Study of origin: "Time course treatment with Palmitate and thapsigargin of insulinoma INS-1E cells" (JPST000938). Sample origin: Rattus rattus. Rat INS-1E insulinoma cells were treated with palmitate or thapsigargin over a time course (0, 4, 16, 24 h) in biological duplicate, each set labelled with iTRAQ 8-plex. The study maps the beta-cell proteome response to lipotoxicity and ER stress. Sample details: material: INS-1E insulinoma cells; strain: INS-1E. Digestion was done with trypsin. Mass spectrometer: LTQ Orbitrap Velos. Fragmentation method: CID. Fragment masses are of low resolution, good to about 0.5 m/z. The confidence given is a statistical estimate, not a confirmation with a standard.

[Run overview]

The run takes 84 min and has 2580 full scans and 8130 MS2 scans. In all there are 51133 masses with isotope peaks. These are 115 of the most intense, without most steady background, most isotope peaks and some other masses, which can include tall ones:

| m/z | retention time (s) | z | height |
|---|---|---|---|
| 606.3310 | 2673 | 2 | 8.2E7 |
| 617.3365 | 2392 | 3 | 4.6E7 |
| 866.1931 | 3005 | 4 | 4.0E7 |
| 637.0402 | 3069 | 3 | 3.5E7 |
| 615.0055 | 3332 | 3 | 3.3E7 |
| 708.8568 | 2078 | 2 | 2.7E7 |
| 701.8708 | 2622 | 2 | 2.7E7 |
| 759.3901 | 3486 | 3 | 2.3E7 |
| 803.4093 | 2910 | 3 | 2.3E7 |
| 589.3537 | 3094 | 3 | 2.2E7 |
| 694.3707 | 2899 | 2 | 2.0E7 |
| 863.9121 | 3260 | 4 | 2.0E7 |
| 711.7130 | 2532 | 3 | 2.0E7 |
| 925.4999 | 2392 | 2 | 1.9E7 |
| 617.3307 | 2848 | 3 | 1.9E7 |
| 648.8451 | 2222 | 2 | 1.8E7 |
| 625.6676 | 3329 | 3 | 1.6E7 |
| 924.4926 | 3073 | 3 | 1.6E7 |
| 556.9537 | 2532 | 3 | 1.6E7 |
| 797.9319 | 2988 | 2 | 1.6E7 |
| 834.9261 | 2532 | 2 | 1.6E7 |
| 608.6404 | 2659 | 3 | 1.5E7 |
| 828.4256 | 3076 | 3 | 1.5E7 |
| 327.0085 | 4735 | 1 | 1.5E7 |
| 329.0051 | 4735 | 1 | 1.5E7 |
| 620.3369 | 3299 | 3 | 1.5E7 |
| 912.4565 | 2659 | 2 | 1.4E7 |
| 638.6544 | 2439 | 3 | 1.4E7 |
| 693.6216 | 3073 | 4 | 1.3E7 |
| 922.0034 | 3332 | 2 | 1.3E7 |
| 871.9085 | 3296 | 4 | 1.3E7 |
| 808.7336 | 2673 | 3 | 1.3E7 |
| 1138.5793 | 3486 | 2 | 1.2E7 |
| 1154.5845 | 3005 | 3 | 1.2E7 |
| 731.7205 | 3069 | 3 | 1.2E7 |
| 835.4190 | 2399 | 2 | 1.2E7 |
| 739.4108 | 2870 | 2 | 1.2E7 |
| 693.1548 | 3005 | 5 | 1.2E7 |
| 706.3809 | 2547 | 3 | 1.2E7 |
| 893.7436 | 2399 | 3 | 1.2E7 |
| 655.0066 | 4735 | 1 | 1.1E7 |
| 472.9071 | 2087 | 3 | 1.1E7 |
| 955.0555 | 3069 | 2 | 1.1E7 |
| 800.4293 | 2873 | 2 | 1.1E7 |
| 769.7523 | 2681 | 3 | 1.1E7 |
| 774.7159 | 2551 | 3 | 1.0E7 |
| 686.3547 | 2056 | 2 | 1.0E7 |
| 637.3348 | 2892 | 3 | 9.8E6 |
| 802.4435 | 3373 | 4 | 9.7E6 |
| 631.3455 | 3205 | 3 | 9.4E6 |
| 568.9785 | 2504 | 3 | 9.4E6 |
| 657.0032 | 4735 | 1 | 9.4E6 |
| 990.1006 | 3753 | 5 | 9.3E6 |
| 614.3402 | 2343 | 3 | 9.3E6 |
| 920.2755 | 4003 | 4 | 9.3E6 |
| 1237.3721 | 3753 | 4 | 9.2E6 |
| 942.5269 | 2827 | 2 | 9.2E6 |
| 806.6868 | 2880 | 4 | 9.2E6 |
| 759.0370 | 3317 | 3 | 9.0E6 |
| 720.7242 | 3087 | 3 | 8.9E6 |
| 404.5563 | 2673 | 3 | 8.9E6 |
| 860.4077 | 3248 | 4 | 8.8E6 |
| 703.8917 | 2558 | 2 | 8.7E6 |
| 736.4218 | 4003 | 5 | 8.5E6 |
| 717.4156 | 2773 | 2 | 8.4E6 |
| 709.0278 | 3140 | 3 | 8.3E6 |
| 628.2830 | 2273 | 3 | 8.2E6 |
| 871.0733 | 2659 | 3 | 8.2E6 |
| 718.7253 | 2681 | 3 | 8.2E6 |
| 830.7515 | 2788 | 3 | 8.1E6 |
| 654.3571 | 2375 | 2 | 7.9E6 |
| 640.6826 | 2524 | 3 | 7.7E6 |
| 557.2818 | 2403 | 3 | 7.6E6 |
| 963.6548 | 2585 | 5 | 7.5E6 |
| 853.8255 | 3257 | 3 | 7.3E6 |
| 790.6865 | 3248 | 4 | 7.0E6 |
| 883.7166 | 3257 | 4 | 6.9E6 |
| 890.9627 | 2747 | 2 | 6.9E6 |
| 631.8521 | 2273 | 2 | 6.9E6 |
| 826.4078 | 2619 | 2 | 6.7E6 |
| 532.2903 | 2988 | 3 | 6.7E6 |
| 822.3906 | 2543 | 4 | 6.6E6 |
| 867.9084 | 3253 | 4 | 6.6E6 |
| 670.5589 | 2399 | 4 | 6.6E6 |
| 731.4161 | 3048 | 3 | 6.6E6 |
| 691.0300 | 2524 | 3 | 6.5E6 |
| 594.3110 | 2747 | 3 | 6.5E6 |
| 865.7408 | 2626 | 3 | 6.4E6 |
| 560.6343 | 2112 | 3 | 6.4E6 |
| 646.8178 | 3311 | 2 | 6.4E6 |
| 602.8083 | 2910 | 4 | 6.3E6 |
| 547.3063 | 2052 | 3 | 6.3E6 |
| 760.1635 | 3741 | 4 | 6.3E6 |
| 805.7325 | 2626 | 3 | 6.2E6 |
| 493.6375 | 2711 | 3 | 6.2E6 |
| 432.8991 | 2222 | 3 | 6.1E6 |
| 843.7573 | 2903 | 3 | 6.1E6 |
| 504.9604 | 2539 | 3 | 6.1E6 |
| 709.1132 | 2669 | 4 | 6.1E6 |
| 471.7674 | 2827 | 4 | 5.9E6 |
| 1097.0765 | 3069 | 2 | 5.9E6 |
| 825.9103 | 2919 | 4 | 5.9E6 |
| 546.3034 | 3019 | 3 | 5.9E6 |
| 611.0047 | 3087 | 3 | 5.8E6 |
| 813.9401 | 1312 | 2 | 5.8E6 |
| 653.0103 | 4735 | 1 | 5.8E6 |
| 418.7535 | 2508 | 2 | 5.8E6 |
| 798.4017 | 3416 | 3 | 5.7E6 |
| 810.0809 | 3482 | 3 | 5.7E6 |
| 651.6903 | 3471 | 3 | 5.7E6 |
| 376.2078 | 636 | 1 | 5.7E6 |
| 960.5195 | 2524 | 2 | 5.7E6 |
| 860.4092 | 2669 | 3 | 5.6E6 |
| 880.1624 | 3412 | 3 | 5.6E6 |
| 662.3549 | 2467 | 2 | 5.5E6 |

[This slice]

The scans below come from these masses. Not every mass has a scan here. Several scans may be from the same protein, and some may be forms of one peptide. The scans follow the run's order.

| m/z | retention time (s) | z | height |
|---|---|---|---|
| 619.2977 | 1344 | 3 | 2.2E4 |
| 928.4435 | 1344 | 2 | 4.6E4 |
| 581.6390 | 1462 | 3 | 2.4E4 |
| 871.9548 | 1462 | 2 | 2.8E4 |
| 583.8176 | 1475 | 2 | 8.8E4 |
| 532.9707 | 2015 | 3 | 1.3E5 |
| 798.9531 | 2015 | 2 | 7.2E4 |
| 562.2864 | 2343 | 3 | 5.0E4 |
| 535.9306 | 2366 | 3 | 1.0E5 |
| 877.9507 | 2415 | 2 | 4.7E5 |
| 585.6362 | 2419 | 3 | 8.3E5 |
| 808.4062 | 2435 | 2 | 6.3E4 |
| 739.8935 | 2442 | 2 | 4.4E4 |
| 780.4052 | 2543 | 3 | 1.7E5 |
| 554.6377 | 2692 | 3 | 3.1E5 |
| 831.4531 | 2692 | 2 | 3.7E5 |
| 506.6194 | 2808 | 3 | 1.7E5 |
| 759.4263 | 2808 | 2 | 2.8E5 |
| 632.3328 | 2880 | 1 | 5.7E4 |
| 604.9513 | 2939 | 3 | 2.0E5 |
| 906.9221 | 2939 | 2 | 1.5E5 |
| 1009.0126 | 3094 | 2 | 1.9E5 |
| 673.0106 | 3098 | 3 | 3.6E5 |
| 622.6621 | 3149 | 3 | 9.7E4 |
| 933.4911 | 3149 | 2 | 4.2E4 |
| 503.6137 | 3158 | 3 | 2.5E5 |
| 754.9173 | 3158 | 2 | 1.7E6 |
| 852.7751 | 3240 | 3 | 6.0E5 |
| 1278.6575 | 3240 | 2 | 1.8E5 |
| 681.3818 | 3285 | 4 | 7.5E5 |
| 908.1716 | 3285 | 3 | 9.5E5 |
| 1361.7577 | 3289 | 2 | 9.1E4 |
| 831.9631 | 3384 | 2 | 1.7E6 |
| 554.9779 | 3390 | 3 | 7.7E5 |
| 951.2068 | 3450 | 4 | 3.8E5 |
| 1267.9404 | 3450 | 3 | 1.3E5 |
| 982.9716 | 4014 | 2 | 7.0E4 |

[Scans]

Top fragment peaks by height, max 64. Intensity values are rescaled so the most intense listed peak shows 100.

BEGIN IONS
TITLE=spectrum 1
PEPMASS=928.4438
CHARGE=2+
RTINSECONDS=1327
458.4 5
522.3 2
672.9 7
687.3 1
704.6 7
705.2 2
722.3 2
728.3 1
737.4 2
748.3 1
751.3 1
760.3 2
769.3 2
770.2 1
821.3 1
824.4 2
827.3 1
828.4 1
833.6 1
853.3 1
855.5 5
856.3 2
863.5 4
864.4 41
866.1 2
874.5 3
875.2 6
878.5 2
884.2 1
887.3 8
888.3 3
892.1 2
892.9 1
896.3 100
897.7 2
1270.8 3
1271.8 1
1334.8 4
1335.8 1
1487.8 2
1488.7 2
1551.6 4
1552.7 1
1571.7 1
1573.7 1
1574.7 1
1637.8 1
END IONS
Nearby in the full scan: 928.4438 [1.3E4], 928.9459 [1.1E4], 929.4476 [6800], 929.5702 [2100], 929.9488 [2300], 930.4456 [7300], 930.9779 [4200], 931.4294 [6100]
Proposed peptide: (ac)-M(ox)EEPQK(itraq8)NDLSM(ox)R (strong, 90%)
Ion assignments:
- 522.3: y4
- 769.3: y10++
- 1334.8: b8
- 1335.8: b8 isotope

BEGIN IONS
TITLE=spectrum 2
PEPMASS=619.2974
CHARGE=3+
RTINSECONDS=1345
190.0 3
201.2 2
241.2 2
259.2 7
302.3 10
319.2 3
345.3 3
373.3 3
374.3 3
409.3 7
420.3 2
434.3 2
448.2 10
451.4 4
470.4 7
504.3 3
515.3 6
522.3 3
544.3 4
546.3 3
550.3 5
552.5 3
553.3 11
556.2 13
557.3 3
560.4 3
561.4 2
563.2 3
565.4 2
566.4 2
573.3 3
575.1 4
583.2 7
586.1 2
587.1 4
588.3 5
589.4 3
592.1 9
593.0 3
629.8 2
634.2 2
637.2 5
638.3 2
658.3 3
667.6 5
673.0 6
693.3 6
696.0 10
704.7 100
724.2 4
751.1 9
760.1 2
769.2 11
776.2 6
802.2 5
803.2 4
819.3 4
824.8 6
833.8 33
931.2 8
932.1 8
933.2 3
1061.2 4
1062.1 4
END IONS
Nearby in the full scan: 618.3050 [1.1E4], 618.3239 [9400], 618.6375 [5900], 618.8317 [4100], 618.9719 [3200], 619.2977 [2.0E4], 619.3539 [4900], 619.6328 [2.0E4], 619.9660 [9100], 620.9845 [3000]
Proposed peptide: (ac)-M(ox)EEPQK(itraq8)NDLSM(ox)R (very strong, 99%)
Ion assignments:
- 190.0: b1
- 448.2: b3
- 522.3: y4
- 553.3: b6++
- 556.2: y11+++
- 592.1: y7++
- 637.2: y5
- 638.3: y5 isotope
- 696.0: y9-H2O++
- 704.7: y9++
- 751.1: y6
- 769.2: y10++
- 833.8: y11++

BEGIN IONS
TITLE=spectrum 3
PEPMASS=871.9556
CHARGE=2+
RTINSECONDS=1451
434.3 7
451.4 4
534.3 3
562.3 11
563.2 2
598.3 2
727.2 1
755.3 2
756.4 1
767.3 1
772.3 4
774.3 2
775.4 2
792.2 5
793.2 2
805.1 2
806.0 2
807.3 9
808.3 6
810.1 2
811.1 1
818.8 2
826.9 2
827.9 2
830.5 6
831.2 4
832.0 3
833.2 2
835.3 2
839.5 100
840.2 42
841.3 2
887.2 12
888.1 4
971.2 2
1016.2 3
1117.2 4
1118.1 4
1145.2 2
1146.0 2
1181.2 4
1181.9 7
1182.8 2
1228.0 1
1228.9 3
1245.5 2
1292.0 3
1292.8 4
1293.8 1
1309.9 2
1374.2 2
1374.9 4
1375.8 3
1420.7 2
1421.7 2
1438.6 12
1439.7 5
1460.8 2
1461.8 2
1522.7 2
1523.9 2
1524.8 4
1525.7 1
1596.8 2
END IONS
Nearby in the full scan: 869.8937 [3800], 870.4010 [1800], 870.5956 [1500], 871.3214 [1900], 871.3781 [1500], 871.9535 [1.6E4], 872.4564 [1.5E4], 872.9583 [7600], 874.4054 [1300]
Proposed peptide: (itraq8)-EQPLDEEM(ox)K(itraq8) (very strong, 99%)
Ion assignments:
- 451.4: y1
- 534.3: a2
- 562.3: b2
- 563.2: b2 isotope
- 772.3: b4
- 839.5: y4-NH3
- 887.2: b5
- 888.1: b5 isotope

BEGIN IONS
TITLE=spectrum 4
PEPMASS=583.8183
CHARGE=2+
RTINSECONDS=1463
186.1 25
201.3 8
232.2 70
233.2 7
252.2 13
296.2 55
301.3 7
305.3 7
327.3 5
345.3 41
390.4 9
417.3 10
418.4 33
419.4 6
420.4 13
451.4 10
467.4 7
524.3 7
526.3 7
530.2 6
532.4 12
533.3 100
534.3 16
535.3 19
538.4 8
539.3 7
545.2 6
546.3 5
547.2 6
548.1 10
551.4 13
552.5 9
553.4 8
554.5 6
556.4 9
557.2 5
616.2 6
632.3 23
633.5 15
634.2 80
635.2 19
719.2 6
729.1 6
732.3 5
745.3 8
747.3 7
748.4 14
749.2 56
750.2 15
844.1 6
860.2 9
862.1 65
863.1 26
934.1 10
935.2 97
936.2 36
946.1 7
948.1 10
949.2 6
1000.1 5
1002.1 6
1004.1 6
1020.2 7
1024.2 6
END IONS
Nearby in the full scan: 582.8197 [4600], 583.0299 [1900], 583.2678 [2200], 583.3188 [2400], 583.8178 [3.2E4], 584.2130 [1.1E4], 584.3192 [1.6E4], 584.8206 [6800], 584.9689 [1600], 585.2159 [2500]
Proposed peptide: (itraq8)-IDVSTDGR (strong, 95%)
Ion assignments:
- 232.2: y2
- 390.4: a1
- 418.4: b1
- 419.4: b1 isotope
- 533.3: b2
- 534.3: b2 isotope
- 535.3: y5
- 616.2: y6-H2O
- 632.3: b3
- 634.2: y6
- 635.2: y6 isotope
- 719.2: b4
- 732.3: y7-NH3
- 749.2: y7
- 750.2: y7 isotope

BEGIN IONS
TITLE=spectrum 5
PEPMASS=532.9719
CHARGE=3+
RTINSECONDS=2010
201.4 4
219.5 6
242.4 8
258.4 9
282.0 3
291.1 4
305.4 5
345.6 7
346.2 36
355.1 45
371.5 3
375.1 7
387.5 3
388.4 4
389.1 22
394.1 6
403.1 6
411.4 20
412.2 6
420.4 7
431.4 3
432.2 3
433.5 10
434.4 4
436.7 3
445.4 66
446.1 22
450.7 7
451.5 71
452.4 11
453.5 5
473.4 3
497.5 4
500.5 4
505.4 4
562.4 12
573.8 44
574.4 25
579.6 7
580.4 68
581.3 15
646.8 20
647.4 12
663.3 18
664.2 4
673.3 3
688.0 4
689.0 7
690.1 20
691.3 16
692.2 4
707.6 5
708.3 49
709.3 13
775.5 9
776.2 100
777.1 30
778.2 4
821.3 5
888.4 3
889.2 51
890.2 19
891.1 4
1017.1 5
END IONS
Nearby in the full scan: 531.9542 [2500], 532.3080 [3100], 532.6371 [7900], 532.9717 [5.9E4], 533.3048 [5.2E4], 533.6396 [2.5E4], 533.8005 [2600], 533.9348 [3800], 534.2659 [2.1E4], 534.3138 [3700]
Proposed peptide: (itraq8)-QDDIIQEK(itraq8) (very strong, 99%)
Ion assignments:
- 355.1: y3++
- 389.1: b4++
- 411.4: y4++
- 445.4: b5++
- 451.5: y1
- 452.4: y1 isotope
- 562.4: y2-H2O
- 573.8: b7++
- 580.4: y2
- 581.3: y2 isotope
- 663.3: b3
- 664.2: b3 isotope
- 708.3: y3
- 709.3: y3 isotope
- 776.2: b4
- 777.1: b4 isotope
- 889.2: b5
- 890.2: b5 isotope

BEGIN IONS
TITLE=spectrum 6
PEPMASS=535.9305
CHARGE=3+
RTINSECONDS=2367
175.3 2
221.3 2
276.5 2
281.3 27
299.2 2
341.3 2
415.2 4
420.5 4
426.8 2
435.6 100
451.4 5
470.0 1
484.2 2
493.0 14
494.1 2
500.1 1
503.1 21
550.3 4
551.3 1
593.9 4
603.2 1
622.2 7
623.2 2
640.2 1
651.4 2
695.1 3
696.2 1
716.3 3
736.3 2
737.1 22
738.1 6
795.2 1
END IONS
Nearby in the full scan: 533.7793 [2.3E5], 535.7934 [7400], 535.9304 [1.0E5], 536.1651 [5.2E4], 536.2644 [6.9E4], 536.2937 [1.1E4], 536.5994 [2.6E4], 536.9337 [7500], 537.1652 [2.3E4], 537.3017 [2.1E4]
Proposed peptide: (itraq8)-DSDN(deam)YRVFER (strong, 95%)
Ion assignments:
- 420.5: b1
- 435.6: y6++
- 451.4: y3
- 493.0: y7++
- 593.9: y9++
- 622.2: b3
- 623.2: b3 isotope
- 716.3: b9++
- 737.1: b4
- 738.1: b4 isotope

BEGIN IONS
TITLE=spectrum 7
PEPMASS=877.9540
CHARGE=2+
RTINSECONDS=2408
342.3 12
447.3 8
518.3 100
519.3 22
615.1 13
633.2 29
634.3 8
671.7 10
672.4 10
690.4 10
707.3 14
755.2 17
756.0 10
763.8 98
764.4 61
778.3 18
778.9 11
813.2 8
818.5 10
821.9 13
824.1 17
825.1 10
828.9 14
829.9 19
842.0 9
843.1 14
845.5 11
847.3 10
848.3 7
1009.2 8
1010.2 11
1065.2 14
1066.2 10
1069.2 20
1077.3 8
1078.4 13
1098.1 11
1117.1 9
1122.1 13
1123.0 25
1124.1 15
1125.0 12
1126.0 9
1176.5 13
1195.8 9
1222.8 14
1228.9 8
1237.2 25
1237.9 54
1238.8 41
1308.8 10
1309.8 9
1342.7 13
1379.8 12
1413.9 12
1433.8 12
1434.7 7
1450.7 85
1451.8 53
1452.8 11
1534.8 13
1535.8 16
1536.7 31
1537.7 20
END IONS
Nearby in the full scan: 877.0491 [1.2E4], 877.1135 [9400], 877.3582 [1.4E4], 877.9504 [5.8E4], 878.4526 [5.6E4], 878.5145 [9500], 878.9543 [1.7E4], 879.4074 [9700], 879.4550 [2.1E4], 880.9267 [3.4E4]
Proposed peptide: (ac)-ADIANYK(itraq8)DAASNR (very strong, 99%)
Ion assignments:
- 342.3: b3
- 447.3: y4
- 518.3: y5
- 519.3: y5 isotope
- 615.1: y8++
- 633.2: y6
- 634.3: y6 isotope
- 690.4: b6
- 707.3: y10++
- 763.8: y11++
- 1228.9: y8
- 1237.9: b8
- 1238.8: b8 isotope
- 1308.8: b9
- 1309.8: b9 isotope
- 1342.7: y9
- 1379.8: b10
- 1413.9: y10

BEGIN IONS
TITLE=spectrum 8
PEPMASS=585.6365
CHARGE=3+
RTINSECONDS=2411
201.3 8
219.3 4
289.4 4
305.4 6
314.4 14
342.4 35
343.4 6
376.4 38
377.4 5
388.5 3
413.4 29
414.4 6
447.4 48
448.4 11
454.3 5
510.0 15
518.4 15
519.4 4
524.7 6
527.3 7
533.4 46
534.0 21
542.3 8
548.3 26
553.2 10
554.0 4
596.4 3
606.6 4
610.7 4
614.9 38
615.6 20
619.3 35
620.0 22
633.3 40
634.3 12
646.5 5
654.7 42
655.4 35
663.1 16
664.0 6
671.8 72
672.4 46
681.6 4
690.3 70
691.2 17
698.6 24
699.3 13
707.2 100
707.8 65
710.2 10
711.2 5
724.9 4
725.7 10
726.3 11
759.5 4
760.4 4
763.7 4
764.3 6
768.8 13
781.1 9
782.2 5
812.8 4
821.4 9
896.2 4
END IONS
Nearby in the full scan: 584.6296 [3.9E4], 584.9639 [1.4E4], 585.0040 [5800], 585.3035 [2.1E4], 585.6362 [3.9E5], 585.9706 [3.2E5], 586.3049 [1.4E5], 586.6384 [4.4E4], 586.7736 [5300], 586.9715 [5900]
The same neutral mass as scan 7, in a different charge state and at about the same time. Recurring here: scan 7's b3, y4, y5, y6, y8++ and y11++.
Proposed peptide: (ac)-ADIANYK(itraq8)DAASNR (very strong, 99%)
Ion assignments:
- 201.3: a2
- 289.4: y2
- 314.4: a3
- 342.4: b3
- 376.4: y3
- 377.4: y3 isotope
- 413.4: b4
- 414.4: b4 isotope
- 447.4: y4
- 448.4: y4 isotope
- 510.0: y11+++
- 518.4: y5
- 519.4: y5 isotope
- 527.3: b5
- 533.4: y7++
- 548.3: y12+++
- 553.2: b7-H2O++
- 614.9: y8++
- 619.3: b8++
- 633.3: y6
- 634.3: y6 isotope
- 663.1: y9-H2O++
- 671.8: y9++
- 690.3: b6 or b10++
- 698.6: y10-H2O++
- 707.8: y10++
- 764.3: y11++
- 821.4: y12++

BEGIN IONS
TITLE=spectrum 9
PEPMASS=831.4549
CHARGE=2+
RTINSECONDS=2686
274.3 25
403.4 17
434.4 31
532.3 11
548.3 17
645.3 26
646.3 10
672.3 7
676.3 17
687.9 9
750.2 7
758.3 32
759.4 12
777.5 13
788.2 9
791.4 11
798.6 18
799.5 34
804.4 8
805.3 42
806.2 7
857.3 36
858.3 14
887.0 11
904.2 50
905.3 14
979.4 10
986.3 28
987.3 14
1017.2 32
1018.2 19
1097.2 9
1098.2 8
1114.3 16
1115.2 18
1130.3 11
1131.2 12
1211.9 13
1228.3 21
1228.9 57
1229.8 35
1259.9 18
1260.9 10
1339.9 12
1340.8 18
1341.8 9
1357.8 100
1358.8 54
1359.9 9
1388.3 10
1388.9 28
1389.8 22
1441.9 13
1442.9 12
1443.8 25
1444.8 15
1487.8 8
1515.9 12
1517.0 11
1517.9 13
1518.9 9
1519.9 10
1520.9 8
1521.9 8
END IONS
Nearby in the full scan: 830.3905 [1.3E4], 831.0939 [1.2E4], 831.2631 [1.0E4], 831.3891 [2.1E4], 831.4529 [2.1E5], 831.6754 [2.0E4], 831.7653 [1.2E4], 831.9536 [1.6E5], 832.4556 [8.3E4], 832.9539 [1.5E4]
Proposed peptide: (itraq8)-ENQEVILEEVR (very strong, 99%)
Ion assignments:
- 274.3: y2
- 403.4: y3
- 434.4: b1
- 532.3: y4
- 548.3: b2
- 645.3: y5
- 646.3: y5 isotope
- 676.3: b3
- 758.3: y6
- 759.4: y6 isotope
- 777.5: a4
- 788.2: b4-NH3
- 805.3: b4
- 806.2: b4 isotope
- 857.3: y7
- 858.3: y7 isotope
- 904.2: b5
- 905.3: b5 isotope
- 986.3: y8
- 987.3: y8 isotope
- 1017.2: b6
- 1018.2: b6 isotope
- 1114.3: y9
- 1228.9: y10
- 1229.8: y10 isotope
- 1487.8: b10

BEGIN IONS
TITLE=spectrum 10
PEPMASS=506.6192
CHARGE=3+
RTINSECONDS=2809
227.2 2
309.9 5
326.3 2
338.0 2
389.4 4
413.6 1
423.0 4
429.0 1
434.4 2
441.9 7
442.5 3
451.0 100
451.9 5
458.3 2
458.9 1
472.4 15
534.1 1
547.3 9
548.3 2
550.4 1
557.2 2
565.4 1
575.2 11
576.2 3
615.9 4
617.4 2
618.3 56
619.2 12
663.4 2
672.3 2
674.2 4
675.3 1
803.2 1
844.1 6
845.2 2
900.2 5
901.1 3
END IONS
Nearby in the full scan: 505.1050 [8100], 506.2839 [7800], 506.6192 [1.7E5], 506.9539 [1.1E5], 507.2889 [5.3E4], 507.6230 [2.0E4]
Proposed peptide: (itraq8)-ELAPEVADTLR (very strong, 99%)
Ion assignments:
- 423.0: b5++
- 451.0: y8++
- 472.4: b6++
- 547.3: b2
- 548.3: b2 isotope
- 557.2: y5-H2O
- 575.2: y5
- 576.2: y5 isotope
- 615.9: b9++
- 618.3: b3
- 619.2: b3 isotope
- 674.2: y6
- 675.3: y6 isotope

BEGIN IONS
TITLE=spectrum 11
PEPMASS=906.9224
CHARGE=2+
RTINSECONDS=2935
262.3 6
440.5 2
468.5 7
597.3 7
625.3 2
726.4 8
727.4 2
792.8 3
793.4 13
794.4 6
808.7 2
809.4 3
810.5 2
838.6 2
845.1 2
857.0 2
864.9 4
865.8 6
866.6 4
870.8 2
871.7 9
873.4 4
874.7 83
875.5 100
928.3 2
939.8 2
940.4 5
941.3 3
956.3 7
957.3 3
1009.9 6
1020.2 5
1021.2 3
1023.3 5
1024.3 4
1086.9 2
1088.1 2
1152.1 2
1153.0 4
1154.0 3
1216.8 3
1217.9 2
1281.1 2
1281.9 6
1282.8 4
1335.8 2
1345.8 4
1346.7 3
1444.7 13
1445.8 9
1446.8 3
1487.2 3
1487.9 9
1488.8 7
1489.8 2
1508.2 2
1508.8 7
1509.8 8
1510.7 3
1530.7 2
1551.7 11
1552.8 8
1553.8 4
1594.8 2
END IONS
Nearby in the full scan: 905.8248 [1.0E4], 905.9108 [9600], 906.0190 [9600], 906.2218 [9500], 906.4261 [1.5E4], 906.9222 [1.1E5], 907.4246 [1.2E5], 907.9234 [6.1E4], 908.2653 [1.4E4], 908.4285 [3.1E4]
Proposed peptide: (itraq8)-YEEM(ox)FPAFTDSR (strong, 90%)
Ion assignments:
- 262.3: y2
- 468.5: b1
- 597.3: b2
- 625.3: y5
- 726.4: b3
- 727.4: b3 isotope
- 793.4: y7
- 794.4: y7 isotope
- 873.4: b4
- 940.4: y8
- 941.3: y8 isotope
- 1345.8: y11
- 1346.7: y11 isotope
- 1551.7: b10
- 1552.8: b10 isotope

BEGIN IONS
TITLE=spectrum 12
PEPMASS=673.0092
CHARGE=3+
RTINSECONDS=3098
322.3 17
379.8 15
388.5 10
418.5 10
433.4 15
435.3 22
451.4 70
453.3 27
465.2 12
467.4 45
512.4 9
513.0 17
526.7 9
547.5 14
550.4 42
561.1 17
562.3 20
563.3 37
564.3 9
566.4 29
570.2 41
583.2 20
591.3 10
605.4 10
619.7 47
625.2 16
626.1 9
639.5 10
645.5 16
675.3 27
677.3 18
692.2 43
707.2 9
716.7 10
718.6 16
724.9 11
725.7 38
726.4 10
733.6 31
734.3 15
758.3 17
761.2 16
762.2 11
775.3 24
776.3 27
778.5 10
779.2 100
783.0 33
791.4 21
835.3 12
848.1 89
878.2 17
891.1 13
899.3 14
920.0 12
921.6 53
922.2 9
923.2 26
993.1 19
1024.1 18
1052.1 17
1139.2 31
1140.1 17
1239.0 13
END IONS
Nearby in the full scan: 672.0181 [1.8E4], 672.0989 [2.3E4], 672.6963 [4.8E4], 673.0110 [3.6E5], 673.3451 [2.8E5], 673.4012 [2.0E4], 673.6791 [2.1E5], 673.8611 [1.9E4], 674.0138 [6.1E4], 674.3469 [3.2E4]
Proposed peptide: (itraq8)-QEITFTDVSEQLM(ox)R (very strong, 99%)
Ion assignments:
- 547.5: y9++
- 562.3: b2
- 563.3: y4
- 564.3: y4 isotope
- 570.2: b7++
- 619.7: b8++
- 675.3: b3
- 692.2: y5
- 758.3: b4-H2O
- 761.2: y6-H2O
- 776.3: b4
- 779.2: y6
- 783.0: b11-H2O++
- 848.1: b12++
- 878.2: y7
- 921.6: b13++
- 923.2: b5
- 993.1: y8
- 1139.2: b7
- 1140.1: b7 isotope

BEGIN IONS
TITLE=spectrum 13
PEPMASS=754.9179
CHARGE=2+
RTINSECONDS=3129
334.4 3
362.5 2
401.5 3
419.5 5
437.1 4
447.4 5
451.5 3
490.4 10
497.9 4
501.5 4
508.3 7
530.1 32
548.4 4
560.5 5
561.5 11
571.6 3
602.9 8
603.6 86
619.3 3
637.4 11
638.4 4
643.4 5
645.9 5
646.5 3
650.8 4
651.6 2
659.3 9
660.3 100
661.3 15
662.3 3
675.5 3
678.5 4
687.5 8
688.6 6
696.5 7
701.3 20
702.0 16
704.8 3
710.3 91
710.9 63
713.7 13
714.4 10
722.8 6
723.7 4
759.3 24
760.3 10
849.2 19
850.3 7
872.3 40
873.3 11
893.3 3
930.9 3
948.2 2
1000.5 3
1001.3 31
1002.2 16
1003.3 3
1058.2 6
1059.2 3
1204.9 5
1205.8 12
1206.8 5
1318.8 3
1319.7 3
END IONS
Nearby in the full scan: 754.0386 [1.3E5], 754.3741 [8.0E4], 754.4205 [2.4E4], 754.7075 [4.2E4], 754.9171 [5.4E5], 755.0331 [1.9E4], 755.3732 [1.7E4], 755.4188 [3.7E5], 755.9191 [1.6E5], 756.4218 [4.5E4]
Proposed peptide: (itraq8)-GGAAVVLEGM(ox)LTA (very strong, 99%)
Ion assignments:
- 490.4: b3
- 508.3: y5
- 561.5: b4
- 637.4: y6
- 638.4: y6 isotope
- 660.3: b5
- 661.3: b5 isotope
- 759.3: b6
- 760.3: b6 isotope
- 849.2: y8
- 850.3: y8 isotope
- 872.3: b7
- 873.3: b7 isotope
- 1001.3: b8
- 1002.2: b8 isotope
- 1318.8: b11
- 1319.7: b11 isotope

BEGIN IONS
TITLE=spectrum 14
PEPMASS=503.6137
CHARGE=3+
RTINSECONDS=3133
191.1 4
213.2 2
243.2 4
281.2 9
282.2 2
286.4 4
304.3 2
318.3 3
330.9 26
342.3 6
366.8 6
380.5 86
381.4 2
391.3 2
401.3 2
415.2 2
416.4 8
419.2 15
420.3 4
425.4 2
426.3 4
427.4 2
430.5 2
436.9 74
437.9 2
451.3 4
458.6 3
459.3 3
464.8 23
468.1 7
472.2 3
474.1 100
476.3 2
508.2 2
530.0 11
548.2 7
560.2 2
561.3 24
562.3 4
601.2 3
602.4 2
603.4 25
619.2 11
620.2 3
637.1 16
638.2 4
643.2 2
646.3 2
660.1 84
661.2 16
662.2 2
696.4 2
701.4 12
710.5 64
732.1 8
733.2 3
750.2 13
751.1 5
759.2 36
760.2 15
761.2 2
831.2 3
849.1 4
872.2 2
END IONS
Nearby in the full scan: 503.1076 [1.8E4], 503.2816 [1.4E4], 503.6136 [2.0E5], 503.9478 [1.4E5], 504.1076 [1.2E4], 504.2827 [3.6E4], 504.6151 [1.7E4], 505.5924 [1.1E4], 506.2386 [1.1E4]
Same neutral mass as scan 13, in a different charge state and at about the same time. The peaks in common include that scan's b4, b6 and y6.
Proposed peptide: (itraq8)-GGAAVVLEGM(ox)LTA (very strong, 99%)
Ion assignments:
- 191.1: y2
- 281.2: b4++
- 380.5: b6++
- 419.2: b2
- 420.3: b2 isotope
- 436.9: b7++
- 472.2: b3-H2O
- 530.0: b9++
- 561.3: b4
- 562.3: b4 isotope
- 603.4: b10++
- 619.2: y6-H2O
- 620.2: y6-H2O isotope
- 637.1: y6
- 638.2: y6 isotope
- 660.1: b11++ or b5
- 701.4: b12-H2O++
- 710.5: b12++
- 732.1: y7-H2O
- 733.2: y7-H2O isotope
- 750.2: y7
- 751.1: y7 isotope
- 759.2: b6
- 760.2: b6 isotope

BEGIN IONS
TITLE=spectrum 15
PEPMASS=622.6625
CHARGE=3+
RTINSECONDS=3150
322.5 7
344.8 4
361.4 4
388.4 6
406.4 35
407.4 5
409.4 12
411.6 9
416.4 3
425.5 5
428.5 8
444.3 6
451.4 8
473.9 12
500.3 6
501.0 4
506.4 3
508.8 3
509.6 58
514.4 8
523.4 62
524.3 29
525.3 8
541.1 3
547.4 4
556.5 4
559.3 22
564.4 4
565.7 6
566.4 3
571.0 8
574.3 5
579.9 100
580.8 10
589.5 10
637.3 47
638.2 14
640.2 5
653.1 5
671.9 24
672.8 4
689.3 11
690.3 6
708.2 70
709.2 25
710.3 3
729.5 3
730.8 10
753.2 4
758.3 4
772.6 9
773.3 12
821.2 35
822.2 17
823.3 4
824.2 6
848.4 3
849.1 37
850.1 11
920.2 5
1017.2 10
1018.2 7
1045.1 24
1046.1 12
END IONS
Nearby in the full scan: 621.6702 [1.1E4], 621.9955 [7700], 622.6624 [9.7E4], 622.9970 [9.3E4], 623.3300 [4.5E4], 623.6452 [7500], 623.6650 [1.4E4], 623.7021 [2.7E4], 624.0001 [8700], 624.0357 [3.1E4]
Proposed peptide: (itraq8)-TPADC(cam)PVIAIDSFR (very strong, 99%)
Ion assignments:
- 406.4: b1
- 407.4: b1 isotope
- 409.4: y3
- 411.6: y7++
- 509.6: y9++
- 514.4: b7-H2O++
- 523.4: b7++
- 571.0: b8-H2O++
- 574.3: b3
- 579.9: b8++
- 589.5: y10++
- 637.3: y5
- 638.2: y5 isotope
- 671.9: b10++
- 689.3: b4
- 708.2: y6
- 709.2: y6 isotope
- 729.5: b11++
- 730.8: y13++
- 773.3: b12++
- 821.2: y7
- 822.2: y7 isotope
- 849.1: b5
- 850.1: b5 isotope

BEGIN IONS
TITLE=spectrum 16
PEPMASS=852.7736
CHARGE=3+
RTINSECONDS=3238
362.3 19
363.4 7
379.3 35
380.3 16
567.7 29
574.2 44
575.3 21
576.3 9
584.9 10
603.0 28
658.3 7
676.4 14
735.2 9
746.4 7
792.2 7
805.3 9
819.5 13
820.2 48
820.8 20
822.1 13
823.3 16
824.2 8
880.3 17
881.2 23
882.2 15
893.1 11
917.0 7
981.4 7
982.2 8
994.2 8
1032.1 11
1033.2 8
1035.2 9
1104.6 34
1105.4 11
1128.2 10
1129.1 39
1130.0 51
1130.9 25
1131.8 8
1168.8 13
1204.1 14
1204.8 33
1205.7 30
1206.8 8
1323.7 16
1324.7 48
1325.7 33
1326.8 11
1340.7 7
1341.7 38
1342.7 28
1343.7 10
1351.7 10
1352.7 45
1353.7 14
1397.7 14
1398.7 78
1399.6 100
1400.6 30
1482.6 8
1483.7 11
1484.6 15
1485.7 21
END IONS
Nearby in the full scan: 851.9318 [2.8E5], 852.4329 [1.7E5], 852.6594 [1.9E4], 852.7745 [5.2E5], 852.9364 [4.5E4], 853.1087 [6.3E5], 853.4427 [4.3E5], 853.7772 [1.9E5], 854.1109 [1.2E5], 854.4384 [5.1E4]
Proposed peptide: (itraq8)-ESDVLSQAAFPLTTSENISSR (strong, 90%)
Ion assignments:
- 603.0: y11++
- 676.4: y12++
- 982.2: b16-H2O++
- 1104.6: b18++
- 1204.8: y11
- 1351.7: y12
- 1352.7: b10
- 1353.7: b10 isotope

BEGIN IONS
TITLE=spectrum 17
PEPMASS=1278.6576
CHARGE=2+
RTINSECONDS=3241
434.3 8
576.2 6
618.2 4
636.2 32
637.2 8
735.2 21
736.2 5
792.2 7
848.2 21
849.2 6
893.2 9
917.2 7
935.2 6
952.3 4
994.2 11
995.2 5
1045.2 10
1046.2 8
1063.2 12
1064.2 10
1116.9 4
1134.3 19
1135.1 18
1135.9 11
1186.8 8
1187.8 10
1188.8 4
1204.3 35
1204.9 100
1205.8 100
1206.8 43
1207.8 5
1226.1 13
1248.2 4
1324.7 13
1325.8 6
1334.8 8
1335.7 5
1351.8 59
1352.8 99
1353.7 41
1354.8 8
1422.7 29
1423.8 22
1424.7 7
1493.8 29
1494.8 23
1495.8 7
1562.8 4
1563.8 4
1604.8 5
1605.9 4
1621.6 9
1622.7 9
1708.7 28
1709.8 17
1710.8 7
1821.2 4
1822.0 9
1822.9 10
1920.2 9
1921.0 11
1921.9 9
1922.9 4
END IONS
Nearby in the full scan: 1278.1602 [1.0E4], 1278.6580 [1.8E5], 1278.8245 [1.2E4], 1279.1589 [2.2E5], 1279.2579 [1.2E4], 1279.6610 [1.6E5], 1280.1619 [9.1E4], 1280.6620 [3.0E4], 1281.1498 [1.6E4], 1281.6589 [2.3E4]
Same neutral mass as scan 16, at another charge and at about the same time. The peaks in common include scan 16's b10, y11 and y12.
Proposed peptide: (itraq8)-ESDVLSQAAFPLTTSENISSR (very strong, 99%)
Ion assignments:
- 434.3: b1
- 576.2: y5
- 618.2: b3-H2O
- 636.2: b3
- 637.2: b3 isotope
- 735.2: b4
- 736.2: b4 isotope
- 792.2: y7
- 848.2: b5
- 849.2: b5 isotope
- 893.2: y8
- 935.2: b6
- 994.2: y9
- 995.2: y9 isotope
- 1134.3: b8
- 1204.9: y11
- 1205.8: b9
- 1206.8: b9 isotope
- 1324.7: a10
- 1351.8: y12
- 1352.8: b10
- 1353.7: b10 isotope
- 1422.7: y13
- 1423.8: y13 isotope
- 1493.8: y14
- 1494.8: y14 isotope
- 1562.8: b12
- 1563.8: b12 isotope
- 1604.8: y15-NH3
- 1605.9: y15-NH3 isotope
- 1621.6: y15
- 1622.7: y15 isotope
- 1708.7: y16
- 1709.8: y16 isotope
- 1822.0: y17
- 1822.9: y17 isotope

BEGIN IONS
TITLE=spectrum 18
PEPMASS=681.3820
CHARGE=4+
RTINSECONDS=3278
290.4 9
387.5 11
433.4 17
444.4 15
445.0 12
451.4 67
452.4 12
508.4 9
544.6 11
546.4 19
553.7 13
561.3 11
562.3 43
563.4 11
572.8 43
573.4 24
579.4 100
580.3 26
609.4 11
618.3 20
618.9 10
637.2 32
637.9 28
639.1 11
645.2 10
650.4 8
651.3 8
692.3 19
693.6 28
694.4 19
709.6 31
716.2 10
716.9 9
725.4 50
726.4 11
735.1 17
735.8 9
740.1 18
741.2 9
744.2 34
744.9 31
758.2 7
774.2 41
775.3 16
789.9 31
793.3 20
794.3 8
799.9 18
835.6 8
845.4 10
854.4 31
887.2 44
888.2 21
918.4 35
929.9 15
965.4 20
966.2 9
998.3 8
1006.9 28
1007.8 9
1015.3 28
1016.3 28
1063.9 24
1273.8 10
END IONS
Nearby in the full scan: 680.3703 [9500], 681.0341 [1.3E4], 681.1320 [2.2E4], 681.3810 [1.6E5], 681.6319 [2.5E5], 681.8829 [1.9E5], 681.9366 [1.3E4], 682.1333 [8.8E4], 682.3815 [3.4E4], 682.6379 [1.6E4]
Proposed peptide: (itraq8)-QIDLLQEEITENQATIQK(itraq8) (very strong, 99%)
Ion assignments:
- 451.4: y1
- 452.4: y1 isotope
- 546.4: b2
- 553.7: y7++
- 572.8: b7++
- 579.4: y2
- 580.3: y2 isotope
- 618.3: y8++
- 637.2: b8++
- 692.3: y3
- 693.6: b9++
- 725.4: y10++
- 744.2: b10++
- 774.2: b4
- 775.3: b4 isotope
- 789.9: y11++
- 793.3: y4
- 794.3: y4 isotope
- 799.9: b11-H2O++
- 854.4: y12++
- 887.2: b5
- 888.2: b5 isotope
- 918.4: y13++
- 929.9: b13++
- 965.4: b14++
- 998.3: b6-NH3
- 1006.9: b15-H2O++
- 1015.3: b6

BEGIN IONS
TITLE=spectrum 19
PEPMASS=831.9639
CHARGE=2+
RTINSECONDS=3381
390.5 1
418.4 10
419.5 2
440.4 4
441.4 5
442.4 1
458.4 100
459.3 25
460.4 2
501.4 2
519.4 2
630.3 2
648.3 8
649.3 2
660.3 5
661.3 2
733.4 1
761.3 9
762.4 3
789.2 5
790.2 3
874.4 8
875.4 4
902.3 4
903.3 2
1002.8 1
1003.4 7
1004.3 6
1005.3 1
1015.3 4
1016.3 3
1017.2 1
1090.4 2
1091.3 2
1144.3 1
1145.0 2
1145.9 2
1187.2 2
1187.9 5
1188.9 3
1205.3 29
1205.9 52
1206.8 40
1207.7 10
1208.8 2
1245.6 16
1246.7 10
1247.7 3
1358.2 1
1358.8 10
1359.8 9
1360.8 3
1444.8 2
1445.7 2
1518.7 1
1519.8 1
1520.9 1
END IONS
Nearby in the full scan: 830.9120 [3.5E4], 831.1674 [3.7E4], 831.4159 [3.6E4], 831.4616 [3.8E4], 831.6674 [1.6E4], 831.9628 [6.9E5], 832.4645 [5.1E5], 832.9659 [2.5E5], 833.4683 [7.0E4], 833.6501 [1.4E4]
Proposed peptide: (itraq8)-LTELLESDPSVR (very strong, 99%)
Ion assignments:
- 418.4: b1
- 419.5: b1 isotope
- 458.4: y4
- 459.3: y4 isotope
- 519.4: b2
- 648.3: b3
- 649.3: b3 isotope
- 660.3: y6
- 661.3: y6 isotope
- 761.3: b4
- 762.4: b4 isotope
- 789.2: y7
- 790.2: y7 isotope
- 874.4: b5
- 875.4: b5 isotope
- 902.3: y8
- 903.3: y8 isotope
- 1003.4: b6
- 1004.3: b6 isotope
- 1015.3: y9
- 1205.3: b8
- 1245.6: y11
- 1246.7: y11 isotope

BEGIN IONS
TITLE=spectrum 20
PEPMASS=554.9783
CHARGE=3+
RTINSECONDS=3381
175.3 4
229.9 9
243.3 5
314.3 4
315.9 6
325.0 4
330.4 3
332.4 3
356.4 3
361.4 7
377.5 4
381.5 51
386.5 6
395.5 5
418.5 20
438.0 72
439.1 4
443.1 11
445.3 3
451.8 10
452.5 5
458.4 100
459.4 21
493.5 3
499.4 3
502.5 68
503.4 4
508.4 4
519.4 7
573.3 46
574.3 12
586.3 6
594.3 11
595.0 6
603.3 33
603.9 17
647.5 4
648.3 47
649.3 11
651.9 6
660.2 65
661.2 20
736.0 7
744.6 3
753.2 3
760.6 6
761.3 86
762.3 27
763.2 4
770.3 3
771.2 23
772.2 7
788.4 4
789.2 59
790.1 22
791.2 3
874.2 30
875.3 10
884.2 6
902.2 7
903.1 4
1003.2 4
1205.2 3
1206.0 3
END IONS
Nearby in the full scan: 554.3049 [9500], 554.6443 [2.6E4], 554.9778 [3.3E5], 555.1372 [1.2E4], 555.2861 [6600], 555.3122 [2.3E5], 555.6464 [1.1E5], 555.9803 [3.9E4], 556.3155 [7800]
The same neutral mass as scan 19, in a different charge state and at about the same time. The peaks in common include scan 19's b1, b2, b3, b4, b5, y4, y6 and y7.
Proposed peptide: (itraq8)-LTELLESDPSVR (very strong, 99%)
Ion assignments:
- 229.9: y4++
- 418.5: b1
- 443.1: y8-H2O++ or y8-NH3++
- 451.8: y8++
- 458.4: y4
- 459.4: y4 isotope
- 502.5: b6++
- 508.4: y9++
- 519.4: b2
- 573.3: y5
- 574.3: y5 isotope
- 594.3: b8-H2O++
- 603.3: b8++
- 648.3: b3
- 649.3: b3 isotope
- 651.9: b9++
- 660.2: y6
- 661.2: y6 isotope
- 736.0: b11-H2O++
- 761.3: b4
- 762.3: b4 isotope
- 789.2: y7
- 790.1: y7 isotope
- 874.2: b5
- 875.3: b5 isotope

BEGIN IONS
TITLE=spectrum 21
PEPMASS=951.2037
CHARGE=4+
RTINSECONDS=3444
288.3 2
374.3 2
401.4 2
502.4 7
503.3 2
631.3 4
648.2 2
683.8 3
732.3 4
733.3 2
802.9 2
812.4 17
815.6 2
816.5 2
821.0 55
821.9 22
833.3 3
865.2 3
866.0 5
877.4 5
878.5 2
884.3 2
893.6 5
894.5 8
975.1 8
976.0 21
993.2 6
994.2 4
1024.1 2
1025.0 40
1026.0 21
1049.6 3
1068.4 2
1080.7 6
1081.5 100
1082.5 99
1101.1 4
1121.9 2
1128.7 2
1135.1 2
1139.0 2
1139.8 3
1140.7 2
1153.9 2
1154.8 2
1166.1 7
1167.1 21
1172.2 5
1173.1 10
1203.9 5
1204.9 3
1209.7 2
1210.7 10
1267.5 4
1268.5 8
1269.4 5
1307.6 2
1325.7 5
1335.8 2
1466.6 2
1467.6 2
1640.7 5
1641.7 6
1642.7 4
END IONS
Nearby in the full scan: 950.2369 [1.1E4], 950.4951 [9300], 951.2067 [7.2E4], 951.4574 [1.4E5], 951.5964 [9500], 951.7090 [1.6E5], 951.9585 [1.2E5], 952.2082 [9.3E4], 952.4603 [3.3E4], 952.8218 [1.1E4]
Proposed peptide: (itraq8)-VADEM(ox)DVNIGHEVGYVIPFENC(cam)C(cam)TTETILR (very strong, 99%)
Ion assignments:
- 288.3: y2
- 401.4: y3
- 502.4: y4
- 503.3: y4 isotope
- 631.3: y5
- 732.3: y6
- 733.3: y6 isotope
- 815.6: y7-H2O
- 821.0: y13++
- 833.3: y7
- 877.4: y14++
- 975.1: b15++
- 1025.0: b16++
- 1080.7: b7
- 1081.5: b17++
- 1203.9: b19++
- 1210.7: y20-H2O++
- 1267.5: y10
- 1268.5: b20++
- 1307.6: b9
- 1640.7: y13

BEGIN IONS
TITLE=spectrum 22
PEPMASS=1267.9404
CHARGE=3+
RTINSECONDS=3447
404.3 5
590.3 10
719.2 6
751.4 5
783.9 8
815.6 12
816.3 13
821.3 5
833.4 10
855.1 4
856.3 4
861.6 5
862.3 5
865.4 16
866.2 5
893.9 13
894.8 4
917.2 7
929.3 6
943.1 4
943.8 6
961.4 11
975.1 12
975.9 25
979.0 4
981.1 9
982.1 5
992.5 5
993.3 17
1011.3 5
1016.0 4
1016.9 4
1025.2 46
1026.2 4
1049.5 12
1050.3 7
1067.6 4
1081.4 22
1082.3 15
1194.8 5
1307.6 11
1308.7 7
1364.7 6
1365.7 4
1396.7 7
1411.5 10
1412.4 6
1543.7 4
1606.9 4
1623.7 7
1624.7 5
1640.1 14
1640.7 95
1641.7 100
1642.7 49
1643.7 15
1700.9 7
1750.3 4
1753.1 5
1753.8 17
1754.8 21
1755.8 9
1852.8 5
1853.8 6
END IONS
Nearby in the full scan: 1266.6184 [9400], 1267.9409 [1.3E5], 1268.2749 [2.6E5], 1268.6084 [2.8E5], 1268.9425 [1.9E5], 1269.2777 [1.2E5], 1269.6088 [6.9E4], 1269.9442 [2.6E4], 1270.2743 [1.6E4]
The same neutral mass as scan 21, in a different charge state and at about the same time. The peaks in common include that scan's b9, b16++, b17++, y7 and y13.
Proposed peptide: (itraq8)-VADEM(ox)DVNIGHEVGYVIPFENC(cam)C(cam)TTETILR (very strong, 99%)
Ion assignments:
- 404.3: b1
- 590.3: b3
- 719.2: b4
- 751.4: b11++
- 815.6: b12++
- 833.4: y7
- 865.4: b13++
- 893.9: b14++
- 975.9: b15++
- 993.3: y8
- 1016.0: b16-H2O++
- 1025.2: b16++
- 1081.4: b17++
- 1307.6: b9
- 1308.7: b9 isotope
- 1364.7: b10
- 1365.7: b10 isotope
- 1396.7: y11
- 1411.5: y24++
- 1543.7: y12
- 1606.9: y27++
- 1623.7: y13-NH3
- 1624.7: y13-NH3 isotope
- 1640.7: y13
- 1641.7: y13 isotope
- 1753.8: y14
- 1754.8: y14 isotope
- 1852.8: y15
- 1853.8: y15 isotope

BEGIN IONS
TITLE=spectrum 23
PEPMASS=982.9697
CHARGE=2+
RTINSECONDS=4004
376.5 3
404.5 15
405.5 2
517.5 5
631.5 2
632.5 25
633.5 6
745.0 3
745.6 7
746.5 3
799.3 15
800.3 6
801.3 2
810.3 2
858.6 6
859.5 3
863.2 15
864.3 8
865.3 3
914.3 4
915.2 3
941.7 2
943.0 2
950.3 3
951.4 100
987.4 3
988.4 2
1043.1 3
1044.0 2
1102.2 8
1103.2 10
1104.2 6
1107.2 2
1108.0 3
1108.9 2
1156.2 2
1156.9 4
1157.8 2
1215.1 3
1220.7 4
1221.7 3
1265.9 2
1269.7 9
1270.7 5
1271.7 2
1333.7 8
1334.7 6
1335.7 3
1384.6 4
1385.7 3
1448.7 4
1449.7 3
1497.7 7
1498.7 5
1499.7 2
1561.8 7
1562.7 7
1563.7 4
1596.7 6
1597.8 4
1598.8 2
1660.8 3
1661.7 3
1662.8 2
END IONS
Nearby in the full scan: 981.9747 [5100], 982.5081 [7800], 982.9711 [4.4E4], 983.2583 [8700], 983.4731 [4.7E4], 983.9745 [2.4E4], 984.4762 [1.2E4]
Proposed peptide: (itraq8)-VLDILEDYC(cam)M(ox)W(diox)R (strong, 90%)
Ion assignments:
- 376.5: a1
- 404.5: b1
- 405.5: b1 isotope
- 517.5: b2
- 632.5: b3
- 633.5: b3 isotope
- 745.6: b4
- 746.5: b4 isotope
- 858.6: b5
- 859.5: b5 isotope
- 863.2: y5
- 864.3: y5 isotope
- 1220.7: y8
- 1221.7: y8 isotope
- 1265.9: b8
- 1333.7: y9
- 1334.7: y9 isotope
- 1448.7: y10
- 1449.7: y10 isotope
- 1561.8: y11
- 1562.7: y11 isotope

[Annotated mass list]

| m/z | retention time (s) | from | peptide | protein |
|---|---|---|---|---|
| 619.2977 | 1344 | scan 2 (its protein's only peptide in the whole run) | (ac)-M(ox)EEPQK(itraq8)NDLSM(ox)R | Bfar (rests on one peptide) |
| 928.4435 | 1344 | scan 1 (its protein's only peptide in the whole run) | (ac)-M(ox)EEPQK(itraq8)NDLSM(ox)R | Bfar (rests on one peptide) |
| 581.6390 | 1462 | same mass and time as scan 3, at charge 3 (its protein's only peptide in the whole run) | (itraq8)-EQPLDEEM(ox)K(itraq8) | Atp1a3 (rests on one peptide) |
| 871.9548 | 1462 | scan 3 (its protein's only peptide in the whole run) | (itraq8)-EQPLDEEM(ox)K(itraq8) | Atp1a3 (rests on one peptide) |
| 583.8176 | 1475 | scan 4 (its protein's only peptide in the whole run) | (itraq8)-IDVSTDGR | Trnt1 (rests on one peptide) |
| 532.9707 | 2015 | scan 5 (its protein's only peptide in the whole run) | (itraq8)-QDDIIQEK(itraq8) | Otud7b (rests on one peptide) |
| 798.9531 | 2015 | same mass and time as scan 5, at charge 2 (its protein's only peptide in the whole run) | (itraq8)-QDDIIQEK(itraq8) | Otud7b (rests on one peptide) |
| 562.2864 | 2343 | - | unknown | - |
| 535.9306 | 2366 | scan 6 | (itraq8)-DSDN(deam)YRVFER | Erp44 |
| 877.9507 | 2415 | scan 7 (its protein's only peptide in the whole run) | (ac)-ADIANYK(itraq8)DAASNR | Luzp1 (rests on one peptide) |
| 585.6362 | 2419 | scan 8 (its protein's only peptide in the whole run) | (ac)-ADIANYK(itraq8)DAASNR | Luzp1 (rests on one peptide) |
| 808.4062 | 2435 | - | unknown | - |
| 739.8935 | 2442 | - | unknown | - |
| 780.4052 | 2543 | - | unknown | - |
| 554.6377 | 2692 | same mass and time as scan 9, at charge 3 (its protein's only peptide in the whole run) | (itraq8)-ENQEVILEEVR | Sorl1 (rests on one peptide) |
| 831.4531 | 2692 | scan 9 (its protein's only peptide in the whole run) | (itraq8)-ENQEVILEEVR | Sorl1 (rests on one peptide) |
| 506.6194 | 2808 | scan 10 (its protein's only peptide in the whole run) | (itraq8)-ELAPEVADTLR | Polr1b (rests on one peptide) |
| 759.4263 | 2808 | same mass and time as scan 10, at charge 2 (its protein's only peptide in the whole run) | (itraq8)-ELAPEVADTLR | Polr1b (rests on one peptide) |
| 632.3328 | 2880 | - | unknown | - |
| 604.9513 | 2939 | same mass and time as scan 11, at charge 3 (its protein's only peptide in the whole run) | (itraq8)-YEEM(ox)FPAFTDSR | Napb (rests on one peptide) |
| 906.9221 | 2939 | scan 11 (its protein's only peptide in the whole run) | (itraq8)-YEEM(ox)FPAFTDSR | Napb (rests on one peptide) |
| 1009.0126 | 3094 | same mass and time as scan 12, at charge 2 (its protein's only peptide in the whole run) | (itraq8)-QEITFTDVSEQLM(ox)R | Znf148 (rests on one peptide) |
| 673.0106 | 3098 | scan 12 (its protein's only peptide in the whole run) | (itraq8)-QEITFTDVSEQLM(ox)R | Znf148 (rests on one peptide) |
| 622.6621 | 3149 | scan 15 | (itraq8)-TPADC(cam)PVIAIDSFR | Erp44 |
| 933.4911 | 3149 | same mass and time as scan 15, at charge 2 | (itraq8)-TPADC(cam)PVIAIDSFR | Erp44 |
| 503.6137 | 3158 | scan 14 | (itraq8)-GGAAVVLEGM(ox)LTA | Pbld |
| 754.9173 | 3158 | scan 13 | (itraq8)-GGAAVVLEGM(ox)LTA | Pbld |
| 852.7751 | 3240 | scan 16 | (itraq8)-ESDVLSQAAFPLTTSENISSR | Golgb1 |
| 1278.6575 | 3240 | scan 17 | (itraq8)-ESDVLSQAAFPLTTSENISSR | Golgb1 |
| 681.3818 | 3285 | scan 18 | (itraq8)-QIDLLQEEITENQATIQK(itraq8) | Golgb1 |
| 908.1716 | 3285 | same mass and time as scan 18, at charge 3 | (itraq8)-QIDLLQEEITENQATIQK(itraq8) | Golgb1 |
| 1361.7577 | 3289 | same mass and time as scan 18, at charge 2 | (itraq8)-QIDLLQEEITENQATIQK(itraq8) | Golgb1 |
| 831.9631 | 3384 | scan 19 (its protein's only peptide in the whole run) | (itraq8)-LTELLESDPSVR | Slc30a9 (rests on one peptide) |
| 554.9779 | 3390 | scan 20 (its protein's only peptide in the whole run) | (itraq8)-LTELLESDPSVR | Slc30a9 (rests on one peptide) |
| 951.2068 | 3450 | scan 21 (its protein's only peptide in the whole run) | (itraq8)-VADEM(ox)DVNIGHEVGYVIPFENC(cam)C(cam)TTETILR | Dhx32 (rests on one peptide) |
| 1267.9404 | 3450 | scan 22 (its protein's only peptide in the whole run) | (itraq8)-VADEM(ox)DVNIGHEVGYVIPFENC(cam)C(cam)TTETILR | Dhx32 (rests on one peptide) |
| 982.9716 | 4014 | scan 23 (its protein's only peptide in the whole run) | (itraq8)-VLDILEDYC(cam)M(ox)W(diox)R | Smarca5 (rests on one peptide) |

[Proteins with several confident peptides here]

- Scans 6 and 15: 2 peptides of Endoplasmic reticulum resident protein 44 (Erp44, A6KJF6, Rattus norvegicus). These scans cover residues 171-180 and 314-327 of its 406 residues.
- Scans 16, 17 and 18: 2 peptides of Golgin B1 (Golgb1, G3V6A8, Rattus norvegicus). These scans cover residues 1097-1114 and 2750-2770 of its 3228 residues.